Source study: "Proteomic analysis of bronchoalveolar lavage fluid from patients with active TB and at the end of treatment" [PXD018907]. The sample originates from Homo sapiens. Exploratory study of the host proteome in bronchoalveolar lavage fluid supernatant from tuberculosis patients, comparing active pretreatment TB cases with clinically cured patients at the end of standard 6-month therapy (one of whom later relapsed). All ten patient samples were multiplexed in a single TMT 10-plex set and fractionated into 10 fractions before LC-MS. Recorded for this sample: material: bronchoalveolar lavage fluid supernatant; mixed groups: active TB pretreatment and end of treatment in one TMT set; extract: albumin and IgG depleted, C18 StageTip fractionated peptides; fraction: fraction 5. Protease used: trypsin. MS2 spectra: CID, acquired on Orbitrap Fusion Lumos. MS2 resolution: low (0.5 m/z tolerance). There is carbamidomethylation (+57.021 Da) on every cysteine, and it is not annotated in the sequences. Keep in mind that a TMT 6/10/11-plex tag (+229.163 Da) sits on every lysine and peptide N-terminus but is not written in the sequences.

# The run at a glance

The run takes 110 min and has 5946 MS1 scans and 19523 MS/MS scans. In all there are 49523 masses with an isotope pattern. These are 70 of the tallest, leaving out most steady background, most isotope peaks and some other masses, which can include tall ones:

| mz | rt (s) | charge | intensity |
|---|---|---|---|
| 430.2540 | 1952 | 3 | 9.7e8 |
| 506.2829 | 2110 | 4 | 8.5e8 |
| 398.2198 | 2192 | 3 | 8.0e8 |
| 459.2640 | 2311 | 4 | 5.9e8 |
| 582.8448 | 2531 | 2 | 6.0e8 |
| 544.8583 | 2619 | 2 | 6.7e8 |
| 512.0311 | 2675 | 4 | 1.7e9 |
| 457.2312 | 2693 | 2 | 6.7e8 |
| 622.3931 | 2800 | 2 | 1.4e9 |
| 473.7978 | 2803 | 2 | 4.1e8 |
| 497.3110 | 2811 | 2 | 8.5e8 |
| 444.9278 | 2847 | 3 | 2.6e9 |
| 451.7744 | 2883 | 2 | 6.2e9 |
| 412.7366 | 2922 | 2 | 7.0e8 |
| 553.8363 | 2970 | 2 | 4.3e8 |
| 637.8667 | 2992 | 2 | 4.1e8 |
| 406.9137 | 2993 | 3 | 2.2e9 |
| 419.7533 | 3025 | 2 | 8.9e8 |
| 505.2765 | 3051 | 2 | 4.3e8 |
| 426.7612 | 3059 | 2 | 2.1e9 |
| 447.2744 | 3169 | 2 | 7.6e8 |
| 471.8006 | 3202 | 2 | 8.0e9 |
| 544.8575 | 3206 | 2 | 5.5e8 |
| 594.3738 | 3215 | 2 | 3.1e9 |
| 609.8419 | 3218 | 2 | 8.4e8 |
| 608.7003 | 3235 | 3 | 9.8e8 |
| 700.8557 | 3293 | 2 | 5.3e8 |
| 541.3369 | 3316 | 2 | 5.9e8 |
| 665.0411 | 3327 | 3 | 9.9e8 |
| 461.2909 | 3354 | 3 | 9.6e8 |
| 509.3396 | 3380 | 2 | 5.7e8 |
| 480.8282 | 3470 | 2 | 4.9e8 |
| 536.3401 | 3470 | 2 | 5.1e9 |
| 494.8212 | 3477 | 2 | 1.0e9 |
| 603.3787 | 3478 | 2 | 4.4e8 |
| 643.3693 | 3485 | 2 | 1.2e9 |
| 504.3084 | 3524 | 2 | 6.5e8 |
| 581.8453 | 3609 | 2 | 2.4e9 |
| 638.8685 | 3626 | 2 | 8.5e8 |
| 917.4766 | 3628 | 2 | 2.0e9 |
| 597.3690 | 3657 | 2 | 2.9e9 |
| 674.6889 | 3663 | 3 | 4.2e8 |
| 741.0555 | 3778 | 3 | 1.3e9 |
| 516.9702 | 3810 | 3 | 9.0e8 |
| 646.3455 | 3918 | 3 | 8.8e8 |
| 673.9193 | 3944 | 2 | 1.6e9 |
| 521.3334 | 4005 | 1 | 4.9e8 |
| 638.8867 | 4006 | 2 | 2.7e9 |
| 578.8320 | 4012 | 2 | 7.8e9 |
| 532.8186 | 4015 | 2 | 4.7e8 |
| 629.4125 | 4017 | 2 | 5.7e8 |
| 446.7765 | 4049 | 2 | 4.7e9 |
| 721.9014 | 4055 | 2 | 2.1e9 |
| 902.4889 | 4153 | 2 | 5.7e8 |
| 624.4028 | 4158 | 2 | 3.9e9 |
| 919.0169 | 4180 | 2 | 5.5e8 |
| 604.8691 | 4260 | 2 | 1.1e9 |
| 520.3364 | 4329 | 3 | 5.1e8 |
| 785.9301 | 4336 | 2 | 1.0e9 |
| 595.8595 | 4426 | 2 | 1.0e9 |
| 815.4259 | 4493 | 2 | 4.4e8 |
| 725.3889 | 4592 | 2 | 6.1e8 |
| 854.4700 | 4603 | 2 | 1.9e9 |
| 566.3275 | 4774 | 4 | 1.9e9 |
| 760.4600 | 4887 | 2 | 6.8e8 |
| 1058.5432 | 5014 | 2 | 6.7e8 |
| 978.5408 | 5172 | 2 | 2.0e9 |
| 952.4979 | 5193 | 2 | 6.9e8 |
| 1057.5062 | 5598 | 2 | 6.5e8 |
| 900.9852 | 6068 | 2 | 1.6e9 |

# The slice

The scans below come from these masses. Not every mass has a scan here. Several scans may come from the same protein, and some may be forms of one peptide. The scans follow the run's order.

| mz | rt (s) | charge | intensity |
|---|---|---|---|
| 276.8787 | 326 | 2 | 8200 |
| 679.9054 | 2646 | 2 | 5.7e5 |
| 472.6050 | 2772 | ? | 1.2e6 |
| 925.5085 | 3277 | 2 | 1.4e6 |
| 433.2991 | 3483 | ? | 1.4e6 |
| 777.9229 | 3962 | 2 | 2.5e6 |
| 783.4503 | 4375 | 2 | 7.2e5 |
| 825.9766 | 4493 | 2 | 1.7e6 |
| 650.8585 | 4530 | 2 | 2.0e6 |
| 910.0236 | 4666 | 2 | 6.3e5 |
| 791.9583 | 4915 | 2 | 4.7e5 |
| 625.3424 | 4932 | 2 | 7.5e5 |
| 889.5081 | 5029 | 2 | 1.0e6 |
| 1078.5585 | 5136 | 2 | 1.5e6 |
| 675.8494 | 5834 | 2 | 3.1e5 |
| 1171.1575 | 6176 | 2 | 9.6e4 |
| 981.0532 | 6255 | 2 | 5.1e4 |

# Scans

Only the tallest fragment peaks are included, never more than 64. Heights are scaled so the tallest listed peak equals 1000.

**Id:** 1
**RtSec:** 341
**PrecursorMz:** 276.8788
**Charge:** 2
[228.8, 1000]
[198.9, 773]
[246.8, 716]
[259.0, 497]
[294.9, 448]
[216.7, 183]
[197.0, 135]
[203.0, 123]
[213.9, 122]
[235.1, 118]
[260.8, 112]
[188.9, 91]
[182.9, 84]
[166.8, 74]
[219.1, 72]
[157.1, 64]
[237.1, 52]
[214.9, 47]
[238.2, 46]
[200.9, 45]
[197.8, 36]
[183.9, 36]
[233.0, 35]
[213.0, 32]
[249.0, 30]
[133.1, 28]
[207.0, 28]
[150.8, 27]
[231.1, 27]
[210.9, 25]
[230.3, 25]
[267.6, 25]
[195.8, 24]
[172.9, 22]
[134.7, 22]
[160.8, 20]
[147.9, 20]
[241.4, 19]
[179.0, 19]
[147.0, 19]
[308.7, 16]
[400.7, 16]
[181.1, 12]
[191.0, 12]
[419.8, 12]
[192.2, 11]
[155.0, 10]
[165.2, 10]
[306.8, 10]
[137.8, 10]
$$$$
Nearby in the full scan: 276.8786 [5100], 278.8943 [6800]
Explained peaks: none
ID: unknown

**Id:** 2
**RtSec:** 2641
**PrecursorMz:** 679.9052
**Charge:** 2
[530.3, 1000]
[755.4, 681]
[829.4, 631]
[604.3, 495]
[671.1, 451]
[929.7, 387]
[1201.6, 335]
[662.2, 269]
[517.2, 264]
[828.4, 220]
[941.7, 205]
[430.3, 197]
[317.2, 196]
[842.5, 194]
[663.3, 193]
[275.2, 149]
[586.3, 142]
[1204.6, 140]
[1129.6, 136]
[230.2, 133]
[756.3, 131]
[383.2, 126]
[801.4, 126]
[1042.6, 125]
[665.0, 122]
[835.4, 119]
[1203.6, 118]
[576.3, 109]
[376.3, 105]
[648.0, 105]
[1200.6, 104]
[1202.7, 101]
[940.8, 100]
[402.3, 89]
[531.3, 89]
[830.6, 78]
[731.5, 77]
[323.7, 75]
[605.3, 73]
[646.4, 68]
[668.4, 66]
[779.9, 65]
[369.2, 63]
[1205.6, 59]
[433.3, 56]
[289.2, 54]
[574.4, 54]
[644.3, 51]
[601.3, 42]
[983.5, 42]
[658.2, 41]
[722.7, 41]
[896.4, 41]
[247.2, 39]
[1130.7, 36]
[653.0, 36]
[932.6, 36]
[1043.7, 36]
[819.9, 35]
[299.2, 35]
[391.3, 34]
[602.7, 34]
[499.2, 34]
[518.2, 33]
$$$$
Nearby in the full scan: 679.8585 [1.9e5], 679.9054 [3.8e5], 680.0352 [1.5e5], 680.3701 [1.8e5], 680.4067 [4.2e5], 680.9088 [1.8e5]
Explained peaks: 376.3 y1, 433.3 y2, 530.3 y3, 755.4 y5, 842.5 y6, 929.7 y7, 1042.6 y8, 317.2 b1, 430.3 b2, 517.2 b3, 604.3 b4, 829.4 b6, 983.5 b8, 499.2 b3-H2O, 586.3 b4-H2O, 289.2 a1, 402.3 a2, 801.4 a6, 671.1 precursor-H2O++, 518.2 b3 isotope, 531.3 y3 isotope, 605.3 b4 isotope, 756.3 y5 isotope, 830.6 b6 isotope, 1043.7 y8 isotope
ID: SISSPQPGK, 0.99

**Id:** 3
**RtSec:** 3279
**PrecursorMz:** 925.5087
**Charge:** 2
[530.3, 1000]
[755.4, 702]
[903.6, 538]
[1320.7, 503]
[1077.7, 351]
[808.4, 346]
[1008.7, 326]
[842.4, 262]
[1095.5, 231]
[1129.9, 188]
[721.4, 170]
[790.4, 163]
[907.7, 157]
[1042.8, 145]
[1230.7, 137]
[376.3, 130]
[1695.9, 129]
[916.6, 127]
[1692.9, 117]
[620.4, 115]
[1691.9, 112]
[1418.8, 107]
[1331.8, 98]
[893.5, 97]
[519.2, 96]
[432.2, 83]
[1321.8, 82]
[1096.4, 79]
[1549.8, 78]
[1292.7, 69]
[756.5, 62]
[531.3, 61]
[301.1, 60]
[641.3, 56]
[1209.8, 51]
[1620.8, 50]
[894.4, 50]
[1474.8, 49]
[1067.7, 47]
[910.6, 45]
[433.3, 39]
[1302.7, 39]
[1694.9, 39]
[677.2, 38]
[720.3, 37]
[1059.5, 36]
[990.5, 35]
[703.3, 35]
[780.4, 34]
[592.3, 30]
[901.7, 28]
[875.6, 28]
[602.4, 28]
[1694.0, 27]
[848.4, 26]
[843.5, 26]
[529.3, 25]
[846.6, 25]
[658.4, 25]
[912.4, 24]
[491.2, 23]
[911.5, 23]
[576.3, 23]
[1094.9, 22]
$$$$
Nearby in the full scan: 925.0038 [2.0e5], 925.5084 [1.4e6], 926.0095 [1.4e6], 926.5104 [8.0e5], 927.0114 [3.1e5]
Relative to scan 2, this peptide measures about 491.21 Da heavier. Shared peaks include that scan's y1, y2, y3, y5, y6 and y8. Shifted by that mass: that scan's b1 to 808.4 (b6 here), b3 to 1008.7 (b8 here), b4 to 1095.5 (b9 here), b6 to 1320.7 (b11 here), b8 to 1474.8 (b13 here).
Explained peaks: 376.3 y1, 433.3 y2, 530.3 y3, 658.4 y4, 755.4 y5, 842.4 y6, 1042.8 y8, 1129.9 y9, 1230.7 y10, 1331.8 y11, 1418.8 y12, 1549.8 y13, 301.1 b1, 432.2 b2, 519.2 b3, 620.4 b4, 721.4 b5, 808.4 b6, 1008.7 b8, 1095.5 b9, 1320.7 b11, 1474.8 b13, 602.4 b4-H2O, 703.3 b5-H2O, 790.4 b6-H2O, 903.6 b7-H2O, 990.5 b8-H2O, 1302.7 b11-H2O, 491.2 a3, 592.3 a4, 780.4 a6, 893.5 a7, 1292.7 a11, 916.6 precursor-H2O++, 531.3 y3 isotope, 756.5 y5 isotope, 843.5 y6 isotope, 1096.4 b9 isotope, 1321.8 b11 isotope
ID: AMSTTSISSPQPGK, 0.99

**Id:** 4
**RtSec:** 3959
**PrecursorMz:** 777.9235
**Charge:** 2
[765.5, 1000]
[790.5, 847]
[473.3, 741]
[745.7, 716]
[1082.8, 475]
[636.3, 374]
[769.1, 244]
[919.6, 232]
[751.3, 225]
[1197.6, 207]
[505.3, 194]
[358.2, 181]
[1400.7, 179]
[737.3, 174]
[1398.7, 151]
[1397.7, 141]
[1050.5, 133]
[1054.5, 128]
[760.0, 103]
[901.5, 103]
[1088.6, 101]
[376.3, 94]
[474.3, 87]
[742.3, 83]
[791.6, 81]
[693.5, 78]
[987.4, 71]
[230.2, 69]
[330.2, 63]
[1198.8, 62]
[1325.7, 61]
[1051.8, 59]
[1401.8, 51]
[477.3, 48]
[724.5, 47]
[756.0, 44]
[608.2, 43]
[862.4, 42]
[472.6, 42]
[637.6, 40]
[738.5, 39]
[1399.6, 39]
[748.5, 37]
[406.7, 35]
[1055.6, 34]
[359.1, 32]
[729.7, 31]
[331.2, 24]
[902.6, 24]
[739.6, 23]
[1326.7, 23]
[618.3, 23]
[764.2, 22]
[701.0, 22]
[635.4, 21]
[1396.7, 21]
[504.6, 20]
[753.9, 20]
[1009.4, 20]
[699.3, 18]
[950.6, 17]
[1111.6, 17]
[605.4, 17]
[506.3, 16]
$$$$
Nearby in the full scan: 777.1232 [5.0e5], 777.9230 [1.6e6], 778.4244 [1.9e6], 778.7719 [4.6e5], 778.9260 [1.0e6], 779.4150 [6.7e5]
Explained peaks: 376.3 y1, 473.3 y2, 693.5 y4, 790.5 y5, 919.6 y6, 1050.5 y7, 1197.6 y8, 358.2 b1, 505.3 b2, 765.5 b4, 862.4 b5, 618.3 b3-H2O, 748.5 b4-NH3, 330.2 a1, 477.3 a2, 608.2 a3, 737.3 a4, 1054.5 a7, 636.3 b3 or y3, 901.5 b6-H2O or y6-H2O, 769.1 precursor-H2O++, 359.1 b1 isotope, 474.3 y2 isotope, 506.3 b2 isotope, 791.6 y5 isotope, 1198.8 y8 isotope
ID: QFMEPGYPK, 0.99

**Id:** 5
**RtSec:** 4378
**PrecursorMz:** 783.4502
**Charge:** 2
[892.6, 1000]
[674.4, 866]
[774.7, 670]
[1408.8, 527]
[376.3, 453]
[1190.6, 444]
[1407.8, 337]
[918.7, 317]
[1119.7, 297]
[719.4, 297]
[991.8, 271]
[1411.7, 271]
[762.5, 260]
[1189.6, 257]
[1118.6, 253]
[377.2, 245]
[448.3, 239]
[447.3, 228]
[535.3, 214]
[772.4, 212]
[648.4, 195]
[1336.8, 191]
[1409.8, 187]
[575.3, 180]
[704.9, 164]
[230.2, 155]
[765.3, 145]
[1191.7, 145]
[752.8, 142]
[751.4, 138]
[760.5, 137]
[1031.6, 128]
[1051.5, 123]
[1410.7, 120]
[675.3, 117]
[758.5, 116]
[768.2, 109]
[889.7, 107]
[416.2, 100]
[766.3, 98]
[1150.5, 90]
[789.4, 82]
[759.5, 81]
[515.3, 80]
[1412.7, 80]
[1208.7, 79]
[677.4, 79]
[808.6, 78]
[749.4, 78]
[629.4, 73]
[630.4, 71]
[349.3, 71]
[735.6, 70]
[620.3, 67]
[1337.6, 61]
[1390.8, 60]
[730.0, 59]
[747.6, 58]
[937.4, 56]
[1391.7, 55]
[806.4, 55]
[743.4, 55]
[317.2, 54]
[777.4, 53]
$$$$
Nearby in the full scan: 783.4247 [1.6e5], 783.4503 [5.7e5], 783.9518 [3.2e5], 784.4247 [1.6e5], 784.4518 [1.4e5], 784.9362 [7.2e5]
Explained peaks: 376.3 y1, 447.3 y2, 575.3 y3, 674.4 y4, 789.4 y5, 918.7 y6, 1031.6 y7, 1118.6 y8, 1189.6 y9, 377.2 b1, 448.3 b2, 535.3 b3, 648.4 b4, 777.4 b5, 892.6 b6, 1119.7 b8, 1190.6 b9, 772.4 y5-NH3, 349.3 a1, 620.3 a4, 749.4 a5, 774.7 precursor-H2O++, 675.3 y4 isotope, 1191.7 b9 isotope
ID: FASLEDVQAK, 0.99

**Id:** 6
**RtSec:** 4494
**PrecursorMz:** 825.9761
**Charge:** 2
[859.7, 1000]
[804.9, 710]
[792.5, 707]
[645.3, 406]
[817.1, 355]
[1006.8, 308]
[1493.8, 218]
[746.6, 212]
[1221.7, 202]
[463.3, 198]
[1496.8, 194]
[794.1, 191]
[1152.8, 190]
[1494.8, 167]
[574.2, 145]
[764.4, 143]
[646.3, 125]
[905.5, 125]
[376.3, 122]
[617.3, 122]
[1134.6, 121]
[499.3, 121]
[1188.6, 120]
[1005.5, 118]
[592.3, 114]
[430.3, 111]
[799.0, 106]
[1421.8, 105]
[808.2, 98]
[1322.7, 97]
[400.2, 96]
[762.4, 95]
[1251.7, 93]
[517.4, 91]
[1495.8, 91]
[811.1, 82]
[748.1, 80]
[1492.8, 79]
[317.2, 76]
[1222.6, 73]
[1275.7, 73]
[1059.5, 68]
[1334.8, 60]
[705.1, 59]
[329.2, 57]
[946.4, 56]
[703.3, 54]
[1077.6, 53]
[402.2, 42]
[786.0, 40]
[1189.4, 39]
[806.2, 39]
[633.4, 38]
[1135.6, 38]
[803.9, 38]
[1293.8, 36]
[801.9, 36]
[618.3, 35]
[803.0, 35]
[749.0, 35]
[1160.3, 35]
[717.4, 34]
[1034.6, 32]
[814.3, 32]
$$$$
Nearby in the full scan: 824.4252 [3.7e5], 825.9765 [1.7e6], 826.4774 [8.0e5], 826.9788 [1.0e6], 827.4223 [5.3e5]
Explained peaks: 376.3 y1, 463.3 y2, 592.3 y3, 762.4 y5, 859.7 y6, 1006.8 y7, 1077.6 y8, 1134.6 y9, 1221.7 y10, 1334.8 y11, 317.2 b1, 430.3 b2, 517.4 b3, 574.2 b4, 645.3 b5, 792.5 b6, 946.4 b8, 1188.6 b10, 1275.7 b11, 499.3 b3-H2O, 402.2 a2, 617.3 a5, 764.4 a6, 817.1 precursor-H2O++, 646.3 b5 isotope, 1135.6 y9 isotope, 1222.6 y10 isotope
ID: SISGAFPGIESK, 0.99

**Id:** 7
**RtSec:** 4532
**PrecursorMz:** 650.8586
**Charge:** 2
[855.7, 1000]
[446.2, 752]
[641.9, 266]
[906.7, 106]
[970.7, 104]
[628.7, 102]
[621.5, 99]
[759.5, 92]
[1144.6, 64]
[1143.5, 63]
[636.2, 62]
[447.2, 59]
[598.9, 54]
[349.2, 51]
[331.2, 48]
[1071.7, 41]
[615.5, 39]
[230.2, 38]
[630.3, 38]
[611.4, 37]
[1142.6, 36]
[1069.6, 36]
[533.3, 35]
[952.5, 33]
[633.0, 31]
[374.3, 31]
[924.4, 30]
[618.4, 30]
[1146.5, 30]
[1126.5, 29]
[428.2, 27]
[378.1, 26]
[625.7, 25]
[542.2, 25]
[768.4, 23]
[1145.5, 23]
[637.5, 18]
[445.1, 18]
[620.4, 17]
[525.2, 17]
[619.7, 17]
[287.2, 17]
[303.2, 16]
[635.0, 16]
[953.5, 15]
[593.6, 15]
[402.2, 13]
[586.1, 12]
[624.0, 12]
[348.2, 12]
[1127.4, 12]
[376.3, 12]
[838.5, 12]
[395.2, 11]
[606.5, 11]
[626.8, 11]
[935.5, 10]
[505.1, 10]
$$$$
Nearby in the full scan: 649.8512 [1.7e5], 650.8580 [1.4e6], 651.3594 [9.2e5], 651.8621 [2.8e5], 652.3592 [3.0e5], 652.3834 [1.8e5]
Explained peaks: 542.2 y4, 768.4 y6, 855.7 y7, 970.7 y8, 331.2 b1, 446.2 b2, 533.3 b3, 759.5 b5, 906.7 b6, 1069.6 b7, 1126.5 b8, 378.1 y3-NH3, 952.5 y8-H2O, 618.4 a4, 641.9 precursor-H2O++, 447.2 b2 isotope, 1127.4 b8 isotope
ID: TN(deam)SILFYGR, 0.99

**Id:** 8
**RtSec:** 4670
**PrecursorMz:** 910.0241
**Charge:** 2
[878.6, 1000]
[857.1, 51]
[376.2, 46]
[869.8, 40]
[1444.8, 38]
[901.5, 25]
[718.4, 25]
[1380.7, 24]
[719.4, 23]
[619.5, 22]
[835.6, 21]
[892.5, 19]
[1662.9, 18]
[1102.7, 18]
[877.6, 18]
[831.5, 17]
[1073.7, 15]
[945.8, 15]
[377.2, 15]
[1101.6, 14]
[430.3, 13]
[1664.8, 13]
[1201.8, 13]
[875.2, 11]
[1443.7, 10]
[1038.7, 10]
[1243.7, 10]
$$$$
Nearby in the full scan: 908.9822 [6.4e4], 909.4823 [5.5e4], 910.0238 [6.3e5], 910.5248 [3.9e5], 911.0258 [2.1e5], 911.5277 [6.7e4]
Explained peaks: 376.2 y1, 619.5 y3, 718.4 y4, 831.5 y5, 1101.6 b8, 1443.7 b11, 377.2 y1 isotope
ID: AEM(ox)GIQLIVQDK, 0.90

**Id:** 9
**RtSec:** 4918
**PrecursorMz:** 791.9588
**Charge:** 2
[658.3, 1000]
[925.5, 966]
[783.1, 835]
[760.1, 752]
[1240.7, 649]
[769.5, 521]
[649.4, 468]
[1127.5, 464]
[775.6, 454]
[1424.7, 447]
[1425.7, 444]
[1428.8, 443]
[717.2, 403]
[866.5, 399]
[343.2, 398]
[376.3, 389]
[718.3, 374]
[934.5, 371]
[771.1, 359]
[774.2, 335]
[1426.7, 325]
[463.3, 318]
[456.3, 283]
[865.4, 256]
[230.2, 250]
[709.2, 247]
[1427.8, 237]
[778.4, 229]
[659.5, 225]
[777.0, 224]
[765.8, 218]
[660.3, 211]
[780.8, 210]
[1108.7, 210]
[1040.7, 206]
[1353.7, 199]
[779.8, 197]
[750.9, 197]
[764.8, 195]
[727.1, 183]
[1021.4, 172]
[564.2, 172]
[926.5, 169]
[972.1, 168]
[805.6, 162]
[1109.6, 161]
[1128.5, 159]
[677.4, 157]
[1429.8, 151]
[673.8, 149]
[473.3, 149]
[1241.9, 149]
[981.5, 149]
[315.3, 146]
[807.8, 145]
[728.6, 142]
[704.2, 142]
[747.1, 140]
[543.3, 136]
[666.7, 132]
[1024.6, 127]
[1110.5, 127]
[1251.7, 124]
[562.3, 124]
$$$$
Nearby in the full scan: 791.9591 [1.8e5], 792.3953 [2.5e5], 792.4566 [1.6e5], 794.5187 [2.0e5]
Explained peaks: 376.3 y1, 463.3 y2, 562.3 y3, 649.4 y4, 778.4 y5, 925.5 y6, 1127.5 y8, 1240.7 y9, 343.2 b1, 456.3 b2, 543.3 b3, 658.3 b4, 934.5 b6, 1021.4 b7, 315.3 a1, 783.1 precursor-H2O++, 659.5 b4 isotope, 926.5 y6 isotope, 1128.5 y8 isotope
ID: IISDFESVSK, 0.99

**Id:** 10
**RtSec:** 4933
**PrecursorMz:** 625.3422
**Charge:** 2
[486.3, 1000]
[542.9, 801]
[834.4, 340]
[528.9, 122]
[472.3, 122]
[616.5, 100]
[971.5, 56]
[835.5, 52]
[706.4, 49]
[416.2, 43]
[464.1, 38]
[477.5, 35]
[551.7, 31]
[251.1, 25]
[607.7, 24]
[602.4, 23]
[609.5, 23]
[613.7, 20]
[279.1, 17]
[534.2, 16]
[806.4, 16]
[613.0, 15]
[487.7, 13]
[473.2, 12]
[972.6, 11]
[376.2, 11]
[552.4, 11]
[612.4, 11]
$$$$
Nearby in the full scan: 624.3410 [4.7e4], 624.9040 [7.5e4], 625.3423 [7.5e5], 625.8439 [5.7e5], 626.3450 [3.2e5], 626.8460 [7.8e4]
Explained peaks: 279.1 y2, 416.2 y3, 472.3 b2, 706.4 b4, 834.4 b5, 971.5 b6, 486.3 b6++, 542.9 b7++, 616.5 precursor-H2O++, 473.2 b2 isotope, 835.5 b5 isotope, 972.6 b6 isotope
ID: LEAYQHLF, 0.99

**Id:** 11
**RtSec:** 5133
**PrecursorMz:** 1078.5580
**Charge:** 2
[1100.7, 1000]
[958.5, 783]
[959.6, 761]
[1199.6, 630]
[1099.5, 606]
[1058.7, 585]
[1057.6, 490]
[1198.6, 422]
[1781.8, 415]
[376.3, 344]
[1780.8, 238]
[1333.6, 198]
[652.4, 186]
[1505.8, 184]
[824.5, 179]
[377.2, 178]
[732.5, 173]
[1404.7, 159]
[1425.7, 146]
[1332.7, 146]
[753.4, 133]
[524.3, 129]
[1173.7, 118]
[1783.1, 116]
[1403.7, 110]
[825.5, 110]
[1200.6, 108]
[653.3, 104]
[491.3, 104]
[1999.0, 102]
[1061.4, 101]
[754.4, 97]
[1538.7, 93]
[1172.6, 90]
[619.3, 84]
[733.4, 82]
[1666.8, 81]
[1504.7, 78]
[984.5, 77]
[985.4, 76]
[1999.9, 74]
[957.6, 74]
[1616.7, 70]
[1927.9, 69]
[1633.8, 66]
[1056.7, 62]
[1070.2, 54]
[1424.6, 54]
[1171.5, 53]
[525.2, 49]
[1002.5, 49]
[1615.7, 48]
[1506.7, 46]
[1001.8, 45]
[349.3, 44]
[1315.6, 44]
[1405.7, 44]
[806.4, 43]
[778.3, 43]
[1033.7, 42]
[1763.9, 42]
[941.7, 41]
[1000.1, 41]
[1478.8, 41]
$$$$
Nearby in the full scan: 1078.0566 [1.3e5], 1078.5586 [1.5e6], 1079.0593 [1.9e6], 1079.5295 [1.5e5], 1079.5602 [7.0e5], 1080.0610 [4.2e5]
Explained peaks: 376.3 y1, 491.3 y2, 619.3 y3, 732.5 y4, 958.5 y6, 1057.6 y7, 1172.6 y8, 1332.7 y9, 1403.7 y10, 1504.7 y11, 377.2 b1, 524.3 b2, 652.4 b3, 753.4 b4, 824.5 b5, 984.5 b6, 1099.5 b7, 1198.6 b8, 1424.6 b10, 1780.8 b13, 1315.6 y9-NH3, 1615.7 y12-NH3, 806.4 b5-H2O, 1763.9 b13-NH3, 349.3 a1, 525.2 b2 isotope, 653.3 b3 isotope, 733.4 y4 isotope, 825.5 b5 isotope
ID: FFQTACDVPELQDK, 0.99

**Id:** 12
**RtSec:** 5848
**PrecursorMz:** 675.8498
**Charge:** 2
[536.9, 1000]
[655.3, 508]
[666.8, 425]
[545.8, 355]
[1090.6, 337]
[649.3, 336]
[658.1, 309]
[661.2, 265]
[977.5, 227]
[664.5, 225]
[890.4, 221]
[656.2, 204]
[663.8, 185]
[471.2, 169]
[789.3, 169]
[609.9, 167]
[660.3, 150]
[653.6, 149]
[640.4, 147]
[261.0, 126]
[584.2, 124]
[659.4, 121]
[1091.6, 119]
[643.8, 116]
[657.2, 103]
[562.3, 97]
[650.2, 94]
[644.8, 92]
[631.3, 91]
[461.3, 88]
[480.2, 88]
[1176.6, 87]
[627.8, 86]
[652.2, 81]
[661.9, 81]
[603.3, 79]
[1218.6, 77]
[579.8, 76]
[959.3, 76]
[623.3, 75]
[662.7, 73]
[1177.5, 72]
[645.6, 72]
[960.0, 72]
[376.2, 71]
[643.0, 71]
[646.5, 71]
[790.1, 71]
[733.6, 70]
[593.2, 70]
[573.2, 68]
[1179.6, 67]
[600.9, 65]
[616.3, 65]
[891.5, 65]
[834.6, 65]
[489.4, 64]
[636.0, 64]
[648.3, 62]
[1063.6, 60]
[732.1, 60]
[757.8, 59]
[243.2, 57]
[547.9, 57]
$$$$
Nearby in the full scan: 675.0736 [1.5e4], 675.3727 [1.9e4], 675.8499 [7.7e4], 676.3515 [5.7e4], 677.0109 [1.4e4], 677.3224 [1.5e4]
Explained peaks: 261.0 y2, 461.3 y4, 562.3 y5, 603.3 b3, 789.3 b4, 890.4 b5, 977.5 b6, 1090.6 b7, 1218.6 b8, 243.2 y2-H2O, 666.8 precursor-H2O++, 790.1 b4 isotope, 891.5 b5 isotope, 1091.6 b7 isotope
ID: LMEWTSLQN, 0.99

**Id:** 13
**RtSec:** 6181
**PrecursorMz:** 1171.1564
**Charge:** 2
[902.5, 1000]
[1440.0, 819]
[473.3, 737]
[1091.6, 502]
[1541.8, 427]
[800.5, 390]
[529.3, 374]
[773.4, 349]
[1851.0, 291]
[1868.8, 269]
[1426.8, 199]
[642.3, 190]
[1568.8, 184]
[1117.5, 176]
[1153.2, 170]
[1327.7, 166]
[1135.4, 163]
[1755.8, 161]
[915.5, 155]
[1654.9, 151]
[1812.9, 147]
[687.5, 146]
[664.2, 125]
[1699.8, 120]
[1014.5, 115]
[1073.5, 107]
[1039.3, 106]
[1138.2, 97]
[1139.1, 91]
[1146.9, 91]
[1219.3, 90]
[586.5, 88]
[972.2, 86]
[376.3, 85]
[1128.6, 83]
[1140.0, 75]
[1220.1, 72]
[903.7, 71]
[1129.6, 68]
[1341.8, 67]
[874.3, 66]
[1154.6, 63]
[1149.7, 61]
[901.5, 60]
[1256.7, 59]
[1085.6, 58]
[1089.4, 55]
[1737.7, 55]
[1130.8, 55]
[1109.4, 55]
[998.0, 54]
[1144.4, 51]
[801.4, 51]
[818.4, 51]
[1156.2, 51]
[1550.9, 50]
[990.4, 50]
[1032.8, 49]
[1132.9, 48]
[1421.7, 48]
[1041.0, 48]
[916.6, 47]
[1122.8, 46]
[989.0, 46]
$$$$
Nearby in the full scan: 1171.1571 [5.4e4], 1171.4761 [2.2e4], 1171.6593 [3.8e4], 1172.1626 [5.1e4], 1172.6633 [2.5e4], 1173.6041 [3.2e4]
Explained peaks: 376.3 y1, 473.3 y2, 586.5 y3, 687.5 y4, 800.5 y5, 915.5 y6, 1014.5 y7, 1085.6 y8, 1568.8 y12, 1699.8 y13, 1812.9 y14, 529.3 b3, 642.3 b4, 773.4 b5, 902.5 b6, 1128.6 b8, 1256.7 b9, 1327.7 b10, 1426.8 b11, 1541.8 b12, 1654.9 b13, 1755.8 b14, 1868.8 b15, 1421.7 y11-H2O, 1550.9 y12-H2O, 1737.7 b14-H2O, 1851.0 b15-H2O, 874.3 a6, 801.4 y5 isotope, 903.7 b6 isotope, 916.6 y6 isotope, 1129.6 b8 isotope
ID: ALDLMEPEQAVDLTLPK, 0.99

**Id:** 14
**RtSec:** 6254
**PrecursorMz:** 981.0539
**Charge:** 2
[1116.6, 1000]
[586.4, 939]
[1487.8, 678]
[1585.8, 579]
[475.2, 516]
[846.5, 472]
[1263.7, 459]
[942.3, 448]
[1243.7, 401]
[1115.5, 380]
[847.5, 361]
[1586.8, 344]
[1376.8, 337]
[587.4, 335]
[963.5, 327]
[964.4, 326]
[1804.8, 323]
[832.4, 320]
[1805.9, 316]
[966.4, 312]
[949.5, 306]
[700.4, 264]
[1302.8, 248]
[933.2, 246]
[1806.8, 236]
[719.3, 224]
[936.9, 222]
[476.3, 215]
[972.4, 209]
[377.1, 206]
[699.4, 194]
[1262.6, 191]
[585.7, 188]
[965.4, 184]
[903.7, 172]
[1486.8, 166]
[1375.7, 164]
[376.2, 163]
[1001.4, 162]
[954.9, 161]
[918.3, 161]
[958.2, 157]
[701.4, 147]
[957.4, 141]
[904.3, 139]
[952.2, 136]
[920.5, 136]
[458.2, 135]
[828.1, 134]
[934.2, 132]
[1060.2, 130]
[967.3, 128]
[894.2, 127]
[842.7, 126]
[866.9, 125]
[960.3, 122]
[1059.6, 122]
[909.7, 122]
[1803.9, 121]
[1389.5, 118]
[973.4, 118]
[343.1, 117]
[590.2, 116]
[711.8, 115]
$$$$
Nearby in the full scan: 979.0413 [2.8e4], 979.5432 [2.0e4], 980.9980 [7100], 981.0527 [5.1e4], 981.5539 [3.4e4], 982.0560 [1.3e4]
Explained peaks: 376.2 y1, 475.2 y2, 590.2 y3, 719.3 y4, 1115.5 y8, 1262.6 y9, 1375.7 y10, 343.1 b1, 586.4 b3, 699.4 b4, 846.5 b5, 903.7 b6, 1486.8 b11, 1585.8 b12, 458.2 y2-NH3, 476.3 y2 isotope, 587.4 b3 isotope, 1586.8 b12 isotope
ID: LQDIFGPLEEDVK, 0.99

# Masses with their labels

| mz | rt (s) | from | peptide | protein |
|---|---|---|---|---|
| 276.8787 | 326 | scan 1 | unknown | - |
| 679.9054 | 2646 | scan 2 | SISSPQPGK | DBNL |
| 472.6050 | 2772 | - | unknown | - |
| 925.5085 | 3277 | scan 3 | AMSTTSISSPQPGK | DBNL |
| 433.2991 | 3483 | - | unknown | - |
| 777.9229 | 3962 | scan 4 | QFMEPGYPK | MMP8 |
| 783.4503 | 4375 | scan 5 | FASLEDVQAK | SERPINB3 |
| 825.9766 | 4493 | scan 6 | SISGAFPGIESK | MMP8 |
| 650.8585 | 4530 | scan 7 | TN(deam)SILFYGR | SERPINB3 (or a close relative) |
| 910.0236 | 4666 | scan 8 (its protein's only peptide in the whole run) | AEM(ox)GIQLIVQDK | LAMP3 (rests on one peptide) |
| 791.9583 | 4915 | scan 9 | IISDFESVSK | ERAP1 |
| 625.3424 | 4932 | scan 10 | LEAYQHLF | IQGAP1 (or a close relative) |
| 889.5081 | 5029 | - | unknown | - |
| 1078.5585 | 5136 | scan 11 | FFQTACDVPELQDK | IQGAP1 |
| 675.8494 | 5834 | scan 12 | LMEWTSLQN | SERPINB3 (or a close relative) |
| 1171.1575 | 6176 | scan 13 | ALDLMEPEQAVDLTLPK | XRCC6 |
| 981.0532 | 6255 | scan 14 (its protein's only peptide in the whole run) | LQDIFGPLEEDVK | GBP2 (rests on one peptide) |

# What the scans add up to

- Scans 2 and 3: 2 peptides of Drebrin-like protein (DBNL, Q9UJU6). These scans cover residues 267-280 of its 430 residues.
- Scans 4 and 6: 2 peptides of Neutrophil collagenase (MMP8, P22894). These scans cover residues 403-423 of its 467 residues.
- Scans 5, 7 and 12: 3 peptides of Serpin B3 (SERPINB3, P29508). These scans cover residues 221-230, 266-274 and 378-386 of its 390 residues. 2 of the peptides could also come from a close relative.
- Scans 10 and 11: 2 peptides of Ras GTPase-activating-like protein IQGAP1 (IQGAP1, P46940). These scans cover residues 969-976 and 1265-1278 of its 1657 residues. 1 of the peptides could also come from a close relative.